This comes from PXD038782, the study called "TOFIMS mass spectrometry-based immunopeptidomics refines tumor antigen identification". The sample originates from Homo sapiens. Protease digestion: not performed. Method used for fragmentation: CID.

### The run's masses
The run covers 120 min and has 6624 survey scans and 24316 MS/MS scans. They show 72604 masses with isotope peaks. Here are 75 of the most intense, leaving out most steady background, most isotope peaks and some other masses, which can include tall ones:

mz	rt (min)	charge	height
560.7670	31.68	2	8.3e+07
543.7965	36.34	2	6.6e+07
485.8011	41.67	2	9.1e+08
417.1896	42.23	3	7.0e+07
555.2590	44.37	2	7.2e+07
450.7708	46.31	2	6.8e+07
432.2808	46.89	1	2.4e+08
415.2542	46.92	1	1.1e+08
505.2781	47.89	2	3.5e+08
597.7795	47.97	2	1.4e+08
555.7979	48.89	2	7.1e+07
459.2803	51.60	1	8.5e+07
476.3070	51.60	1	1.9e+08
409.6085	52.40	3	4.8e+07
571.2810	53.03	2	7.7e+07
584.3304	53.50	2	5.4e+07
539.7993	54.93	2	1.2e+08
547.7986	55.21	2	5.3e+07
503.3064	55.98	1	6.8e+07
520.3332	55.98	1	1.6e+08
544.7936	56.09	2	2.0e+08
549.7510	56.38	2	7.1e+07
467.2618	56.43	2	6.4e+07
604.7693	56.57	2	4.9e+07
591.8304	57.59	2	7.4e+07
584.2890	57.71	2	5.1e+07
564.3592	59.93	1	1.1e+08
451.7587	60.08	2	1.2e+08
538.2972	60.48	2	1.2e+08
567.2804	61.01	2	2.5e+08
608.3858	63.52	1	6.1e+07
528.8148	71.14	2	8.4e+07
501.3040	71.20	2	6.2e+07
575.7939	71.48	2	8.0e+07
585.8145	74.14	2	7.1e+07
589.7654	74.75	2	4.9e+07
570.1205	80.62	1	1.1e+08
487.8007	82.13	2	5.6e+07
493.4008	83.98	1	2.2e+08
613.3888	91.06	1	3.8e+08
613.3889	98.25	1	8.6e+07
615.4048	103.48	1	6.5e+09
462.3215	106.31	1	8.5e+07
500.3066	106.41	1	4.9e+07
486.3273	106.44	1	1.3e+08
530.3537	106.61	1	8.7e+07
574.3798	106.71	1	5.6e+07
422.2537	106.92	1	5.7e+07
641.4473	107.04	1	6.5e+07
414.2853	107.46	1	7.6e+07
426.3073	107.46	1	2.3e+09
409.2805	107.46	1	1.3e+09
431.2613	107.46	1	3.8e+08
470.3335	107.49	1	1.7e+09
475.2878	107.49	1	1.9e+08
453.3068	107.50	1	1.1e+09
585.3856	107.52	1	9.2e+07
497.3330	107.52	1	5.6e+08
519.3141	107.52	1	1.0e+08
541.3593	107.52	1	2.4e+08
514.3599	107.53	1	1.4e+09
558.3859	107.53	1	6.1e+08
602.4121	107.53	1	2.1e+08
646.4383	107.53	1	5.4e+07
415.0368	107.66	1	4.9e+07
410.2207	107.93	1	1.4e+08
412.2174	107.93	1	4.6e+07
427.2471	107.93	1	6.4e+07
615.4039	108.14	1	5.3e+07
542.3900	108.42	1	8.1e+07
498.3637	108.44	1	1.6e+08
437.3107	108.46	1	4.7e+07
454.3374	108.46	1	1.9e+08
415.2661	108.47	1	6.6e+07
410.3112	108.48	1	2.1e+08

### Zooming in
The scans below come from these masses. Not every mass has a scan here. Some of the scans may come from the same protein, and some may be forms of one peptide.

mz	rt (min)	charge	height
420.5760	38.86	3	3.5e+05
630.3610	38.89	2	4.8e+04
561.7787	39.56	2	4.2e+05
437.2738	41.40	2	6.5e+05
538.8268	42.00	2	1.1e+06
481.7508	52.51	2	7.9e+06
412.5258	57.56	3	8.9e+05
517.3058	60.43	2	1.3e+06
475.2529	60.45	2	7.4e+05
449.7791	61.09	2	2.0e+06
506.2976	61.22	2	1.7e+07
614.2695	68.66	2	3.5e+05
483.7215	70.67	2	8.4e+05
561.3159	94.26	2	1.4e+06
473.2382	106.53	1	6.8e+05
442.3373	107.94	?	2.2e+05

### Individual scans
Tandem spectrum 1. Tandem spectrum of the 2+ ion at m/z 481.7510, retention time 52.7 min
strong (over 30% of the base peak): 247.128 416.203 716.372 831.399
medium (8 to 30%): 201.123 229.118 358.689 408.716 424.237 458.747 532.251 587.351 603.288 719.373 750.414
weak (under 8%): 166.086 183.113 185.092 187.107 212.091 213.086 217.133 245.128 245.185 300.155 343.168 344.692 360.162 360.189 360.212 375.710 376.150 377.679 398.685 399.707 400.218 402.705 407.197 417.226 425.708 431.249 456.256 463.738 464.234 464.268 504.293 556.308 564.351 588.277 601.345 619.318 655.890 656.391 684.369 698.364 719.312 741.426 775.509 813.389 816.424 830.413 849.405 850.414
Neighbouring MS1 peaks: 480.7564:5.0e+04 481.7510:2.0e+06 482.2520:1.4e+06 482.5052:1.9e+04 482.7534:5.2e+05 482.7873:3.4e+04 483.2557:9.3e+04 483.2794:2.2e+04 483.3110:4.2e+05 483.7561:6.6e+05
Top hit: DPYRALDI
How sure: near certain, 99%
Alternatives: none
Protein: AP-3 complex subunit delta-1 (AP3D1, O14617)
Interpreted peaks:
716.372: b6
831.399: b7
416.203: b7++
247.128: y2
532.251: b4
424.237: y7++
750.414: y6
358.689: b6++
587.351: y5
603.288: b5
229.118: y2-H2O
431.249: y4
601.345: internal-PYRAL
376.150: b3
185.092: a2
213.086: b2
375.710: y6++
300.155: internal-ALD
360.212: y3
698.364: b6-H2O
417.226: internal-PYR
813.389: b7-H2O
407.197: b7-H2O++
456.256: internal-RALD
504.293: internal-YRAL

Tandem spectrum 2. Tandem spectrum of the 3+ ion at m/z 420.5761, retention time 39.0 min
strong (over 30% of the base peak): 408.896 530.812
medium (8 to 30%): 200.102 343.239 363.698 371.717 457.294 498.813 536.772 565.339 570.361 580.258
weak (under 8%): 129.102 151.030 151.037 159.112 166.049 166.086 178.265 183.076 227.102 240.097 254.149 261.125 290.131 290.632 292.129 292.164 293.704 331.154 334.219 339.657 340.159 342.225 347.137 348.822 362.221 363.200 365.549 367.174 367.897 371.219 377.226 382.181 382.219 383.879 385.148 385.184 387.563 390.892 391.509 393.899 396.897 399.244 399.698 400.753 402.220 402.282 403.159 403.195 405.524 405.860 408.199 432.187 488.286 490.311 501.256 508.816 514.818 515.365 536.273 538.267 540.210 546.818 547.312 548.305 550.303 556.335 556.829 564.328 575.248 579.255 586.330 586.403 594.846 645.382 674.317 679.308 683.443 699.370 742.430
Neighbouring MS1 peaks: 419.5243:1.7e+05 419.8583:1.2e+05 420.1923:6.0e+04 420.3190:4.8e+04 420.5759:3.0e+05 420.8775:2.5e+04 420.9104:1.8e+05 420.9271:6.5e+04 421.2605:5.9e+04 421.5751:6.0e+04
Top hit: AQM[Oxidation]LDVAIRVK
How sure: near certain, 99%
Alternatives: none
Protein: AP-3 complex subunit delta-1 (AP3D1, O14617)
Interpreted peaks:
530.812: y9++
343.239: y6++
457.294: y8++
200.102: b2
498.813: y9-CH4SO++
396.897: y10+++
183.076: b2-NH3
575.248: b5
515.365: y4
548.305: b10-H2O++
594.846: y10++
586.403: y5
586.330: y10-NH3++
399.244: precursor-CH4SO+++
400.753: y7++
293.704: y5++
402.282: y3
347.137: b3
674.317: b6
129.102: y1-H2O

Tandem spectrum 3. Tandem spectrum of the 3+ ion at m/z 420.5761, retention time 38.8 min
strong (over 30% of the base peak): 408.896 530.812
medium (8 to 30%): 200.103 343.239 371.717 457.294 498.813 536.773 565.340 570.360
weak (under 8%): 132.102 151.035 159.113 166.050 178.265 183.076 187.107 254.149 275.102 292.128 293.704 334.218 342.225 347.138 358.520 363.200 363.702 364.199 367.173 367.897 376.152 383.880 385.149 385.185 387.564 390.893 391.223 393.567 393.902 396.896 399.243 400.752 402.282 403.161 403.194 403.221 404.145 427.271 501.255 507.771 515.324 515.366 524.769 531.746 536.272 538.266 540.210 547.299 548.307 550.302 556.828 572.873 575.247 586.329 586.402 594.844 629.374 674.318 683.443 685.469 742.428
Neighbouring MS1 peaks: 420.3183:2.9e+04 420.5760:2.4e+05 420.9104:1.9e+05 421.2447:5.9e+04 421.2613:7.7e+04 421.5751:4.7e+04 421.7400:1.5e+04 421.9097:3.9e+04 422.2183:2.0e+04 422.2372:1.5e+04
The same precursor as scan 2 and at about the same time. Shared peaks include scan 2's y5, y5++, y6++, y7++, y8++, y9++, y10++ and y10+++.
Top hit: AQM[Oxidation]LDVAIRVK
How sure: near certain, 99%
Alternatives: none
Protein: AP-3 complex subunit delta-1 (AP3D1, O14617)
Interpreted peaks:
530.812: y9++
343.239: y6++
457.294: y8++
498.813: y9-CH4SO++
200.103: b2
396.896: y10+++
575.247: b5
183.076: b2-NH3
399.243: precursor-CH4SO+++
515.366: y4
586.402: y5
586.329: y10-NH3++
594.844: y10++
674.318: b6
400.752: y7++
507.771: b9++
376.152: internal-M[Oxidation]LD
402.282: y3
347.138: b3
548.307: b10-H2O++
293.704: y5++
685.469: y6

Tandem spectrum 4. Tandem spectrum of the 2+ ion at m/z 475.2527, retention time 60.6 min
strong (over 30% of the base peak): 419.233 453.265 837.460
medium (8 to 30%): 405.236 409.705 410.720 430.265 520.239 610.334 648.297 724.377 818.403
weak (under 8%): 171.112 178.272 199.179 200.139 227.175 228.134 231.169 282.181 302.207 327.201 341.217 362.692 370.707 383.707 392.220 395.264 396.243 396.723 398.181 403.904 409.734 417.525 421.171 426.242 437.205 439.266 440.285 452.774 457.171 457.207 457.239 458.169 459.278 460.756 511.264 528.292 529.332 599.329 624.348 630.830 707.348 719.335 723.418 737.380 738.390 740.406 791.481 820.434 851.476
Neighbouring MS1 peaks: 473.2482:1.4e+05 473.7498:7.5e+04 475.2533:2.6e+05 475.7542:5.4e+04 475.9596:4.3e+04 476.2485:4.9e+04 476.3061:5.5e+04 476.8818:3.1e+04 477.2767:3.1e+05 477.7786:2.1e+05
Top hit: AYADVQAVL
How sure: near certain, 99%
Alternatives: none
Protein: Suppressor of tumorigenicity 7 protein (ST7, Q9NRC1)
Interpreted peaks:
818.403: b8
648.297: b6
430.265: y4
520.239: b5
719.335: b7
302.207: y3
529.332: y5
231.169: y2
421.171: b4

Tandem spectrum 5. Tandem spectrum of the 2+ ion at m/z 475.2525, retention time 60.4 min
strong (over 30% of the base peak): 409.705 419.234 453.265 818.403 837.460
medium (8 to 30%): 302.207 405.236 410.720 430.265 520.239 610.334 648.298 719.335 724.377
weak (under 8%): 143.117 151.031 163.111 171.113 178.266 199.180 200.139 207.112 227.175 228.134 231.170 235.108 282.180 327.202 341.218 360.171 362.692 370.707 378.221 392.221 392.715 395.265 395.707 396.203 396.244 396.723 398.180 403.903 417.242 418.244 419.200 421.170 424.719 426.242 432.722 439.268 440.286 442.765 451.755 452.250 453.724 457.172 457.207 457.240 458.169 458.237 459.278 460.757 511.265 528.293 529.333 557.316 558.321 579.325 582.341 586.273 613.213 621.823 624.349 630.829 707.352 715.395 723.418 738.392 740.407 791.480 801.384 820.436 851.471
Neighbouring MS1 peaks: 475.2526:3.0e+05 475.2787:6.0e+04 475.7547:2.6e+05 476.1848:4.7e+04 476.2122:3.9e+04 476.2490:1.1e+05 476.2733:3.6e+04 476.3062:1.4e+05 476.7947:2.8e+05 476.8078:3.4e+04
Same precursor as scan 4 and at about the same time. Recurring here: that scan's b5, b6, b7, b8, y2, y3, y4 and y5.
Top hit: AYADVQAVL
How sure: near certain, 99%
Alternatives: none
Protein: Suppressor of tumorigenicity 7 protein (ST7, Q9NRC1)
Interpreted peaks:
818.403: b8
520.239: b5
648.298: b6
430.265: y4
719.335: b7
302.207: y3
421.170: b4
529.333: y5
231.170: y2
235.108: b2
715.395: y7
801.384: b8-NH3
207.112: a2

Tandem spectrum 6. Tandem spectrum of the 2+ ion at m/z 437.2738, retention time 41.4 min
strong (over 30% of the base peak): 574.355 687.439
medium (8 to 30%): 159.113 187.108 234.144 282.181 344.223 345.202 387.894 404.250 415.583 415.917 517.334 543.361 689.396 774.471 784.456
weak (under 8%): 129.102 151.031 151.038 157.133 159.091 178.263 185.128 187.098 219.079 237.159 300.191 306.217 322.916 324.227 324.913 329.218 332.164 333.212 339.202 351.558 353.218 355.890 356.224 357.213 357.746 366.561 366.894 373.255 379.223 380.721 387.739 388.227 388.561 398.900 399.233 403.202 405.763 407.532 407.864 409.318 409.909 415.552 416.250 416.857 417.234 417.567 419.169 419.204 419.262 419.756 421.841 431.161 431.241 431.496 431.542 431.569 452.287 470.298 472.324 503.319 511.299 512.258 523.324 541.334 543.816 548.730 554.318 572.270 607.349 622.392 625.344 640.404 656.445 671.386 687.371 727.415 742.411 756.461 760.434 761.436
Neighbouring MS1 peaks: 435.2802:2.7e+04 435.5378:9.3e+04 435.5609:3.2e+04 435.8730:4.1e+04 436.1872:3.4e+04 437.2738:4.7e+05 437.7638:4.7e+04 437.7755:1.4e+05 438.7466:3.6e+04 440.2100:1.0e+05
Top hit: VSLGLAVSK
How sure: toss-up, 50%
Alternatives: VSLGIAVSK - toss-up, 50%
Protein: Zinc finger protein 582 (ZNF582, Q96NG8) (or a close relative)
Interpreted peaks (top candidate):
687.439: y7
574.355: y6
282.181: b3-H2O
187.108: b2
404.250: y4
774.471: y8
344.223: y7++
517.334: y5
159.113: a2
234.144: y2
470.298: b5
333.212: y3
357.213: b4
185.128: internal-LA
640.404: b7
452.287: b5-H2O
157.133: internal-LA-CO
541.334: b6
622.392: b7-H2O
387.739: y8++
756.461: y8-H2O
523.324: b6-H2O
379.223: y8-NH3++
300.191: b3
129.102: y1-H2O
339.202: b4-H2O
329.218: a4

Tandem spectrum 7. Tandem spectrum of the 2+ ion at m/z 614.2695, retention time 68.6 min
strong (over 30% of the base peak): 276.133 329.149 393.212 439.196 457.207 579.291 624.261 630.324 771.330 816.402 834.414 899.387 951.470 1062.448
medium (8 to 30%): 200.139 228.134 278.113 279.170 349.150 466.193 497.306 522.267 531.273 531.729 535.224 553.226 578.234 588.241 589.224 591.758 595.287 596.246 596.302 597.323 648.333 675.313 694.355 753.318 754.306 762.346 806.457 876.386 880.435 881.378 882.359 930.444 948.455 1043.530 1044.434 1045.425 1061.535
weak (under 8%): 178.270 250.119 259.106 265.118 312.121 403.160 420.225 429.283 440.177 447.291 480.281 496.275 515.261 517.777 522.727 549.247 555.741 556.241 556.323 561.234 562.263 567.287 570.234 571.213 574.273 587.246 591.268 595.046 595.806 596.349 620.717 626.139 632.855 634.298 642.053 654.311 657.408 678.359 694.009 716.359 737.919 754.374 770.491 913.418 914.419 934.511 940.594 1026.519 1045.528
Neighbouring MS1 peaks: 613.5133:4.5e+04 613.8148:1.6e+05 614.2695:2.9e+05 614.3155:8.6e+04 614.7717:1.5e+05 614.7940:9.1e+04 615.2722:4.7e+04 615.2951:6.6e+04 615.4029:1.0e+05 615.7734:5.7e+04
Top hit: TYSNSAFQYF
How sure: near certain, 99%
Alternatives: none
Protein: T cell receptor alpha variable 12-3 (TRAV12-3, A0A0B4J271)
Interpreted peaks:
329.149: y2
899.387: b8
1062.448: b9
624.261: b6
457.207: y3
771.330: b7
439.196: y3-H2O
882.359: b8-NH3
675.313: y5
754.306: b7-NH3
1045.425: b9-NH3
553.226: b5
881.378: b8-H2O
753.318: b7-H2O
762.346: y6
876.386: y7
466.193: b4
1044.434: b9-H2O
265.118: b2
440.177: y3-NH3
587.246: y4-NH3
Likely interfering peptide: EYQKVWNLF (2+), giving y2 279.170, y3 393.212, y4 579.291, b5 648.333, y5 678.359, y6 806.457, b6 834.414, y7 934.511, b7 948.455, b8 1061.535

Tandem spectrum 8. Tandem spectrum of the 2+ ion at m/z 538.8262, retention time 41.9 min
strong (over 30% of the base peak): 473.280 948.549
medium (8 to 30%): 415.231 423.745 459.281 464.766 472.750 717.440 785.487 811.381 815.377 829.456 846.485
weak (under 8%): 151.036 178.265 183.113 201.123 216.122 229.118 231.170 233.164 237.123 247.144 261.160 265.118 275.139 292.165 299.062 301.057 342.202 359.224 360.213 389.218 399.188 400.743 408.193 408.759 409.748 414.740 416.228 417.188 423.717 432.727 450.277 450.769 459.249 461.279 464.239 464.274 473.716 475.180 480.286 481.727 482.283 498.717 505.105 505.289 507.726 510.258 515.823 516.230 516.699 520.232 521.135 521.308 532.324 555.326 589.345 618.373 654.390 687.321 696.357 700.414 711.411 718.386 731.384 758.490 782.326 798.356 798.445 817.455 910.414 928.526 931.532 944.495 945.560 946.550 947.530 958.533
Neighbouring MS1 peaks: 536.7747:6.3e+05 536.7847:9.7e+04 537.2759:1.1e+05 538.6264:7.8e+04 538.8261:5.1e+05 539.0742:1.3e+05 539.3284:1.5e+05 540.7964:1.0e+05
Top hit: KYGRIVEVL
How sure: near certain, 99%
Alternatives: none
Protein: RNA-binding motif protein, X chromosome (RBMX, P38159) (or a close relative)
Interpreted peaks:
473.280: b8++
948.549: y8
459.281: y4
785.487: y7
464.766: b8-NH3++
846.485: b7
423.745: b7++
717.440: b6
415.231: b7-NH3++
829.456: b7-NH3
928.526: b8-NH3
464.274: b8-H2O++
231.170: y2
945.560: b8
414.740: b7-H2O++
700.414: b6-NH3
229.118: internal-VE
931.532: y8-NH3
342.202: y3-H2O
618.373: b5
505.289: b4
359.224: b6++
275.139: b2-NH3
201.123: internal-VE-CO
292.165: b2
360.213: y3
Likely interfering peptide: TYDSVTDKF (2+), giving b2 265.118, y4 510.258, y6 696.357, y7 811.381, b8 910.414

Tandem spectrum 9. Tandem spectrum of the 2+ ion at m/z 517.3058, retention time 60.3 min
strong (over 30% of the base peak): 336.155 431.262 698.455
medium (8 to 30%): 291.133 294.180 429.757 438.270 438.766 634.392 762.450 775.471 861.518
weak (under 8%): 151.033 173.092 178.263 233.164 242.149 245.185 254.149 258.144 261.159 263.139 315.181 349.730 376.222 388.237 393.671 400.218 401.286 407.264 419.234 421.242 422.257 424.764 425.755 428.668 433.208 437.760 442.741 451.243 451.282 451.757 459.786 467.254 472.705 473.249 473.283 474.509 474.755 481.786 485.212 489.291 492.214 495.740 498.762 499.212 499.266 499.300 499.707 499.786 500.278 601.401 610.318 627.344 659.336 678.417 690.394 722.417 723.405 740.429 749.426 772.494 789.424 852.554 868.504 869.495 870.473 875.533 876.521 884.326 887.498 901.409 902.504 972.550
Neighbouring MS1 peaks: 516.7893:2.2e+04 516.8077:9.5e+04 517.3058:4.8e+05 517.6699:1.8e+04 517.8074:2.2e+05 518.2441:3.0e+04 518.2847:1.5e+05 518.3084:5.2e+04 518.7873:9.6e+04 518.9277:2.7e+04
Top hit: TAYPSLRLL
How sure: toss-up, 50%
Alternatives: TAYPSLRLI - toss-up, 50%
Protein: Alpha-2,8-sialyltransferase 8B (ST8SIA2, Q92186) (or a close relative)
Interpreted peaks (top candidate):
698.455: y6
431.262: y7++
336.155: b3
861.518: y7
349.730: y6++
451.757: b8++
601.401: y5
173.092: b2
789.424: b7
422.257: y7-H2O++
245.185: y2
902.504: b8
433.208: b4
401.286: y3

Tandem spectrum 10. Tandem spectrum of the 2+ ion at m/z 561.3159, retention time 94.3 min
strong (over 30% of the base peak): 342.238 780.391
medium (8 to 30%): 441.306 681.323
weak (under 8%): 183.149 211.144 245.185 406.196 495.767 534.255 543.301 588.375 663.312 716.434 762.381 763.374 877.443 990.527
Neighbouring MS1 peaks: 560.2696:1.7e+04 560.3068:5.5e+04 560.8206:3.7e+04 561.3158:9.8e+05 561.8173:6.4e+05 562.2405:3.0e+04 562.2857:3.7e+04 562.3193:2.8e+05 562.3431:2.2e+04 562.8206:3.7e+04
Top hit: EYIQFVPLL
How sure: near certain, 99%
Alternatives: none
Protein: Gem-associated protein 4 (GEMIN4, P57678)
Interpreted peaks:
780.391: b6
342.238: y3
441.306: y4
681.323: b5
990.527: b8
211.144: internal-PL
588.375: y5
534.255: b4
762.381: b6-H2O
183.149: internal-PL-CO
716.434: y6
663.312: b5-H2O
245.185: y2
406.196: b3
877.443: b7

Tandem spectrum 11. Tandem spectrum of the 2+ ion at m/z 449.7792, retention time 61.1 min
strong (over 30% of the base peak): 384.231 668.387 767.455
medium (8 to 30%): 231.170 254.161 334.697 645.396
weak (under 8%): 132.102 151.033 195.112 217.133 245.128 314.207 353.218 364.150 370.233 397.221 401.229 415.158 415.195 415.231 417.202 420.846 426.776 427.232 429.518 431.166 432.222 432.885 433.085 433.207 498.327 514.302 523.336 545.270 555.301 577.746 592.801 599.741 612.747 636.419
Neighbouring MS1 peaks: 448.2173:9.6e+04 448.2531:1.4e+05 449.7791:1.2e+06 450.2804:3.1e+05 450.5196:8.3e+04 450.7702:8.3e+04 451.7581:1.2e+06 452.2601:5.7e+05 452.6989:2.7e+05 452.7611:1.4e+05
Top hit: RPFPGLVI
How sure: near certain, 99%
Alternatives: none
Protein: General transcription factor II-I (GTF2I, P78347)
Interpreted peaks:
384.231: b7++
767.455: b7
668.387: b6
254.161: b2
645.396: y6
231.170: y2
334.697: b6++
401.229: b3
498.327: y5
132.102: y1
245.128: internal-PF
415.231: internal-FPGL
217.133: internal-PF-CO
555.301: b5

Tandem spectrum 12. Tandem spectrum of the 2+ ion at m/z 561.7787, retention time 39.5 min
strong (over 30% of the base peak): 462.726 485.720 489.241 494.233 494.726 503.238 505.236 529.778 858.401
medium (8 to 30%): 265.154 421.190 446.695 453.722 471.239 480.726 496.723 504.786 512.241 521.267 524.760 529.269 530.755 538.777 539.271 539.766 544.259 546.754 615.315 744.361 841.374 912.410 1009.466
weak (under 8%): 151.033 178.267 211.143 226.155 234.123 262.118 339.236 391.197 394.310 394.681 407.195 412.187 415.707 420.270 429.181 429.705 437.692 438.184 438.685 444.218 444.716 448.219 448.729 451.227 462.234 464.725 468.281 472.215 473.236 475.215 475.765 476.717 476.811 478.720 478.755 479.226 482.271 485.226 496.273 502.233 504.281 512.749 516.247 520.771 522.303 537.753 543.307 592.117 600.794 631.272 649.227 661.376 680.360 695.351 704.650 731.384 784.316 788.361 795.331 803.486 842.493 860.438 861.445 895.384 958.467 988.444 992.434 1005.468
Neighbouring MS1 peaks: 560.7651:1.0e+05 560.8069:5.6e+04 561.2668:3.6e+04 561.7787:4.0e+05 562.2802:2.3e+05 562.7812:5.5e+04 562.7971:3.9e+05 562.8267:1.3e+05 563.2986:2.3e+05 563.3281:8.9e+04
Top hit: LPKEM[Oxidation]ENFV
How sure: near certain, 99%
Alternatives: none
Protein: UDP-glucuronosyltransferase 2A3 (UGT2A3, Q6UWM9)
Interpreted peaks:
494.726: b8-NH3++
529.778: precursor-CH4SO++
503.238: b8++
505.236: y8++
494.233: b8-H2O++
858.401: b7
841.374: b7-NH3
744.361: b6
912.410: y7
265.154: y2
496.723: y8-NH3++
1009.466: y8
615.315: b5
421.190: b7-NH3++
1005.468: b8
988.444: b8-NH3
211.143: b2
226.155: internal-PK
895.384: y7-NH3
992.434: y8-NH3
468.281: b4
262.118: internal-NF
339.236: b3
784.316: y6
502.233: internal-PKEM[Oxidation]
473.236: y8-CH4SO++
429.705: b7++
631.272: internal-PKEM[Oxidation]E
680.360: b6-CH4SO
234.123: internal-NF-CO

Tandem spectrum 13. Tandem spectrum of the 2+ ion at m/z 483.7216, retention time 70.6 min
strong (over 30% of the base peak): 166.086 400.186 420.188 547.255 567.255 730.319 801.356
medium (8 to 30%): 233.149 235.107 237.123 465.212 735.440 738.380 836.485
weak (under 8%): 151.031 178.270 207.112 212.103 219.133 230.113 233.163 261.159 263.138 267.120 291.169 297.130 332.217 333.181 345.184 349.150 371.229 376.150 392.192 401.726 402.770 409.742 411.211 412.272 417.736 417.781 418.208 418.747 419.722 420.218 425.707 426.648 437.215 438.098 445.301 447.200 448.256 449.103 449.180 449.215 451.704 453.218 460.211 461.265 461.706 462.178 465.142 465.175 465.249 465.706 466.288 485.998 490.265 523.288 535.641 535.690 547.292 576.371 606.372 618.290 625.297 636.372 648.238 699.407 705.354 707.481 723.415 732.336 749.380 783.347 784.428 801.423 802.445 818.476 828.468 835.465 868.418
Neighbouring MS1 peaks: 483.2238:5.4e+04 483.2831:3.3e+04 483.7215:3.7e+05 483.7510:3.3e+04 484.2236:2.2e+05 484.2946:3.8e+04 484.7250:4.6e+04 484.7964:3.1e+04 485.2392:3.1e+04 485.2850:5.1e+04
Top hit: AYGGAFYAF
How sure: near certain, 99%
Alternatives: none
Protein: Trans-3-hydroxy-L-proline dehydratase (L3HYPDH, Q96EM0)
Interpreted peaks:
567.255: b6
801.356: b8
400.186: y3
420.188: b5
547.255: y4
730.319: b7
166.086: y1
237.123: y2
235.107: b2
732.336: y7
783.347: b8-H2O
392.192: a5
207.112: a2
349.150: b4
618.290: y5
Likely interfering peptide: LPNPTLVTI (2+), giving y2 233.149, y3 332.217, y4 445.301, b5 523.288, b6 636.372, b7 735.440, b8 836.485

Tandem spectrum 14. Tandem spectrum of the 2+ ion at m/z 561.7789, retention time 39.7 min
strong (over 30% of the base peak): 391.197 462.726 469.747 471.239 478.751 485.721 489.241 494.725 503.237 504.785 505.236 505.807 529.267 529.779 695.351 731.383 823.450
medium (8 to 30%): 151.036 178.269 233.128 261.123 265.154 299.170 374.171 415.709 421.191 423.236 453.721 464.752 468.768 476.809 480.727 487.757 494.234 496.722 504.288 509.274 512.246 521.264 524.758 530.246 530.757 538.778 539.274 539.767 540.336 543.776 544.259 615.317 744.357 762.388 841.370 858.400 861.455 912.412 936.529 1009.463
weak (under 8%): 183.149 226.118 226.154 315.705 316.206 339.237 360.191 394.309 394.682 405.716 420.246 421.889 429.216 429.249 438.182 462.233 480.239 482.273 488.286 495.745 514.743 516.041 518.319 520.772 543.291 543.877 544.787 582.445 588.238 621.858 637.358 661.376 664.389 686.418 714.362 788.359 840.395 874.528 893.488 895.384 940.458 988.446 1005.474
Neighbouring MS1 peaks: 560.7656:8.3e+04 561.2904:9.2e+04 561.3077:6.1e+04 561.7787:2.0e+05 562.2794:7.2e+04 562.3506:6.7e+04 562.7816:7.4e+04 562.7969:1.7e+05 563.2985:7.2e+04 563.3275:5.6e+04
Same precursor as scan 12 and at about the same time. Shared peaks include scan 12's b6, b7, b8, b8++, y2, y7, y8 and y8++.
Top hit: LPKEM[Oxidation]ENFV
How sure: near certain, 99%
Alternatives: none
Protein: UDP-glucuronosyltransferase 2A3 (UGT2A3, Q6UWM9)
Interpreted peaks:
494.725: b8-NH3++
529.779: precursor-CH4SO++
503.237: b8++
505.236: y8++
858.400: b7
494.234: b8-H2O++
265.154: y2
744.357: b6
496.722: y8-NH3++
841.370: b7-NH3
1009.463: y8
421.191: b7-NH3++
912.412: y7
615.317: b5
1005.474: b8
988.446: b8-NH3
183.149: a2
895.384: y7-NH3
840.395: b7-H2O
339.237: b3
Likely interfering peptide: PYVRNTPQF (2+), giving b2 261.123, b3 360.191, y3 391.197, b6 731.383, y6 762.388, y7 861.455

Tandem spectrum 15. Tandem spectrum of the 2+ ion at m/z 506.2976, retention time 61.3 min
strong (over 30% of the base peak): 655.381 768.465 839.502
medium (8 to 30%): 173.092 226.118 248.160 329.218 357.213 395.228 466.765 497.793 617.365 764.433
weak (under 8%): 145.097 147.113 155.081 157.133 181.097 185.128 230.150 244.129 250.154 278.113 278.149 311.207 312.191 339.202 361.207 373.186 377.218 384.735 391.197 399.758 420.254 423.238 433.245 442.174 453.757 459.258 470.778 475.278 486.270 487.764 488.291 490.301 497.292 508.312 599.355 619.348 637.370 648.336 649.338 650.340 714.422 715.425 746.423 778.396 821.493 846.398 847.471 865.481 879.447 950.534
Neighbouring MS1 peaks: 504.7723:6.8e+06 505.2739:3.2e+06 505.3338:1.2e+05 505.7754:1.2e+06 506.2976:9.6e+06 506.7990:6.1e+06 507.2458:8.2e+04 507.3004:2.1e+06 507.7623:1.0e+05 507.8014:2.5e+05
Top hit: ATAIFLFTK
How sure: near certain, 99%
Alternatives: none
Protein: UDP-glucuronosyltransferase 2A3 (UGT2A3, Q6UWM9)
Interpreted peaks:
655.381: y5
839.502: y7
768.465: y6
395.228: y3
357.213: b4
226.118: b3-H2O
329.218: a4
617.365: b6
173.092: b2
248.160: y2
764.433: b7
486.270: b5-H2O
508.312: y4
420.254: y7++
599.355: b6-H2O
497.292: precursor-H2O++
865.481: b8
155.081: b2-H2O
470.778: y8++
244.129: b3
377.218: y3-H2O
746.423: b7-H2O
847.471: b8-H2O
339.202: b4-H2O
145.097: a2
637.370: y5-H2O
821.493: y7-H2O
230.150: y2-H2O
490.301: y4-H2O
157.133: internal-AI-CO
185.128: internal-AI
384.735: y6++
433.245: internal-TAIF
147.113: y1

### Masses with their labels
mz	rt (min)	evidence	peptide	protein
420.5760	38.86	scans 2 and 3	AQM[Oxidation]LDVAIRVK	AP3D1
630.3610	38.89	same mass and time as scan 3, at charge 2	AQM[Oxidation]LDVAIRVK	AP3D1
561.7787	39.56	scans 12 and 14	LPKEM[Oxidation]ENFV	UGT2A3
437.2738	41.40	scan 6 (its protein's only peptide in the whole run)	VSLGLAVSK (I or L uncertain)	ZNF582 (or a close relative) (rests on one peptide)
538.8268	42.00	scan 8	KYGRIVEVL	RBMX (or a close relative)
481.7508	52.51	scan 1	DPYRALDI	AP3D1
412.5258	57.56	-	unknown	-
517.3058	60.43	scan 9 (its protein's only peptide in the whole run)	TAYPSLRLL (I or L uncertain)	ST8SIA2 (or a close relative) (rests on one peptide)
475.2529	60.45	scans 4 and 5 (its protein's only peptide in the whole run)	AYADVQAVL	ST7 (rests on one peptide)
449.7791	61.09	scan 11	RPFPGLVI	GTF2I
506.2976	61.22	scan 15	ATAIFLFTK	UGT2A3
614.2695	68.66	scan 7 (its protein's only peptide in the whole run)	TYSNSAFQYF	TRAV12-3 (rests on one peptide)
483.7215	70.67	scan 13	AYGGAFYAF	L3HYPDH
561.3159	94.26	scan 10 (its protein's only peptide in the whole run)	EYIQFVPLL	GEMIN4 (rests on one peptide)
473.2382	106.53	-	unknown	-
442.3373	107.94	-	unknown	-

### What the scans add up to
- Scans 1, 2 and 3: 2 peptides of AP-3 complex subunit delta-1 (AP3D1, O14617). These scans cover residues 439-449 and 797-804 of its 1153 residues.
- Scans 12, 14 and 15: 2 peptides of UDP-glucuronosyltransferase 2A3 (UGT2A3, Q6UWM9). These scans cover residues 286-294 and 500-508 of its 527 residues.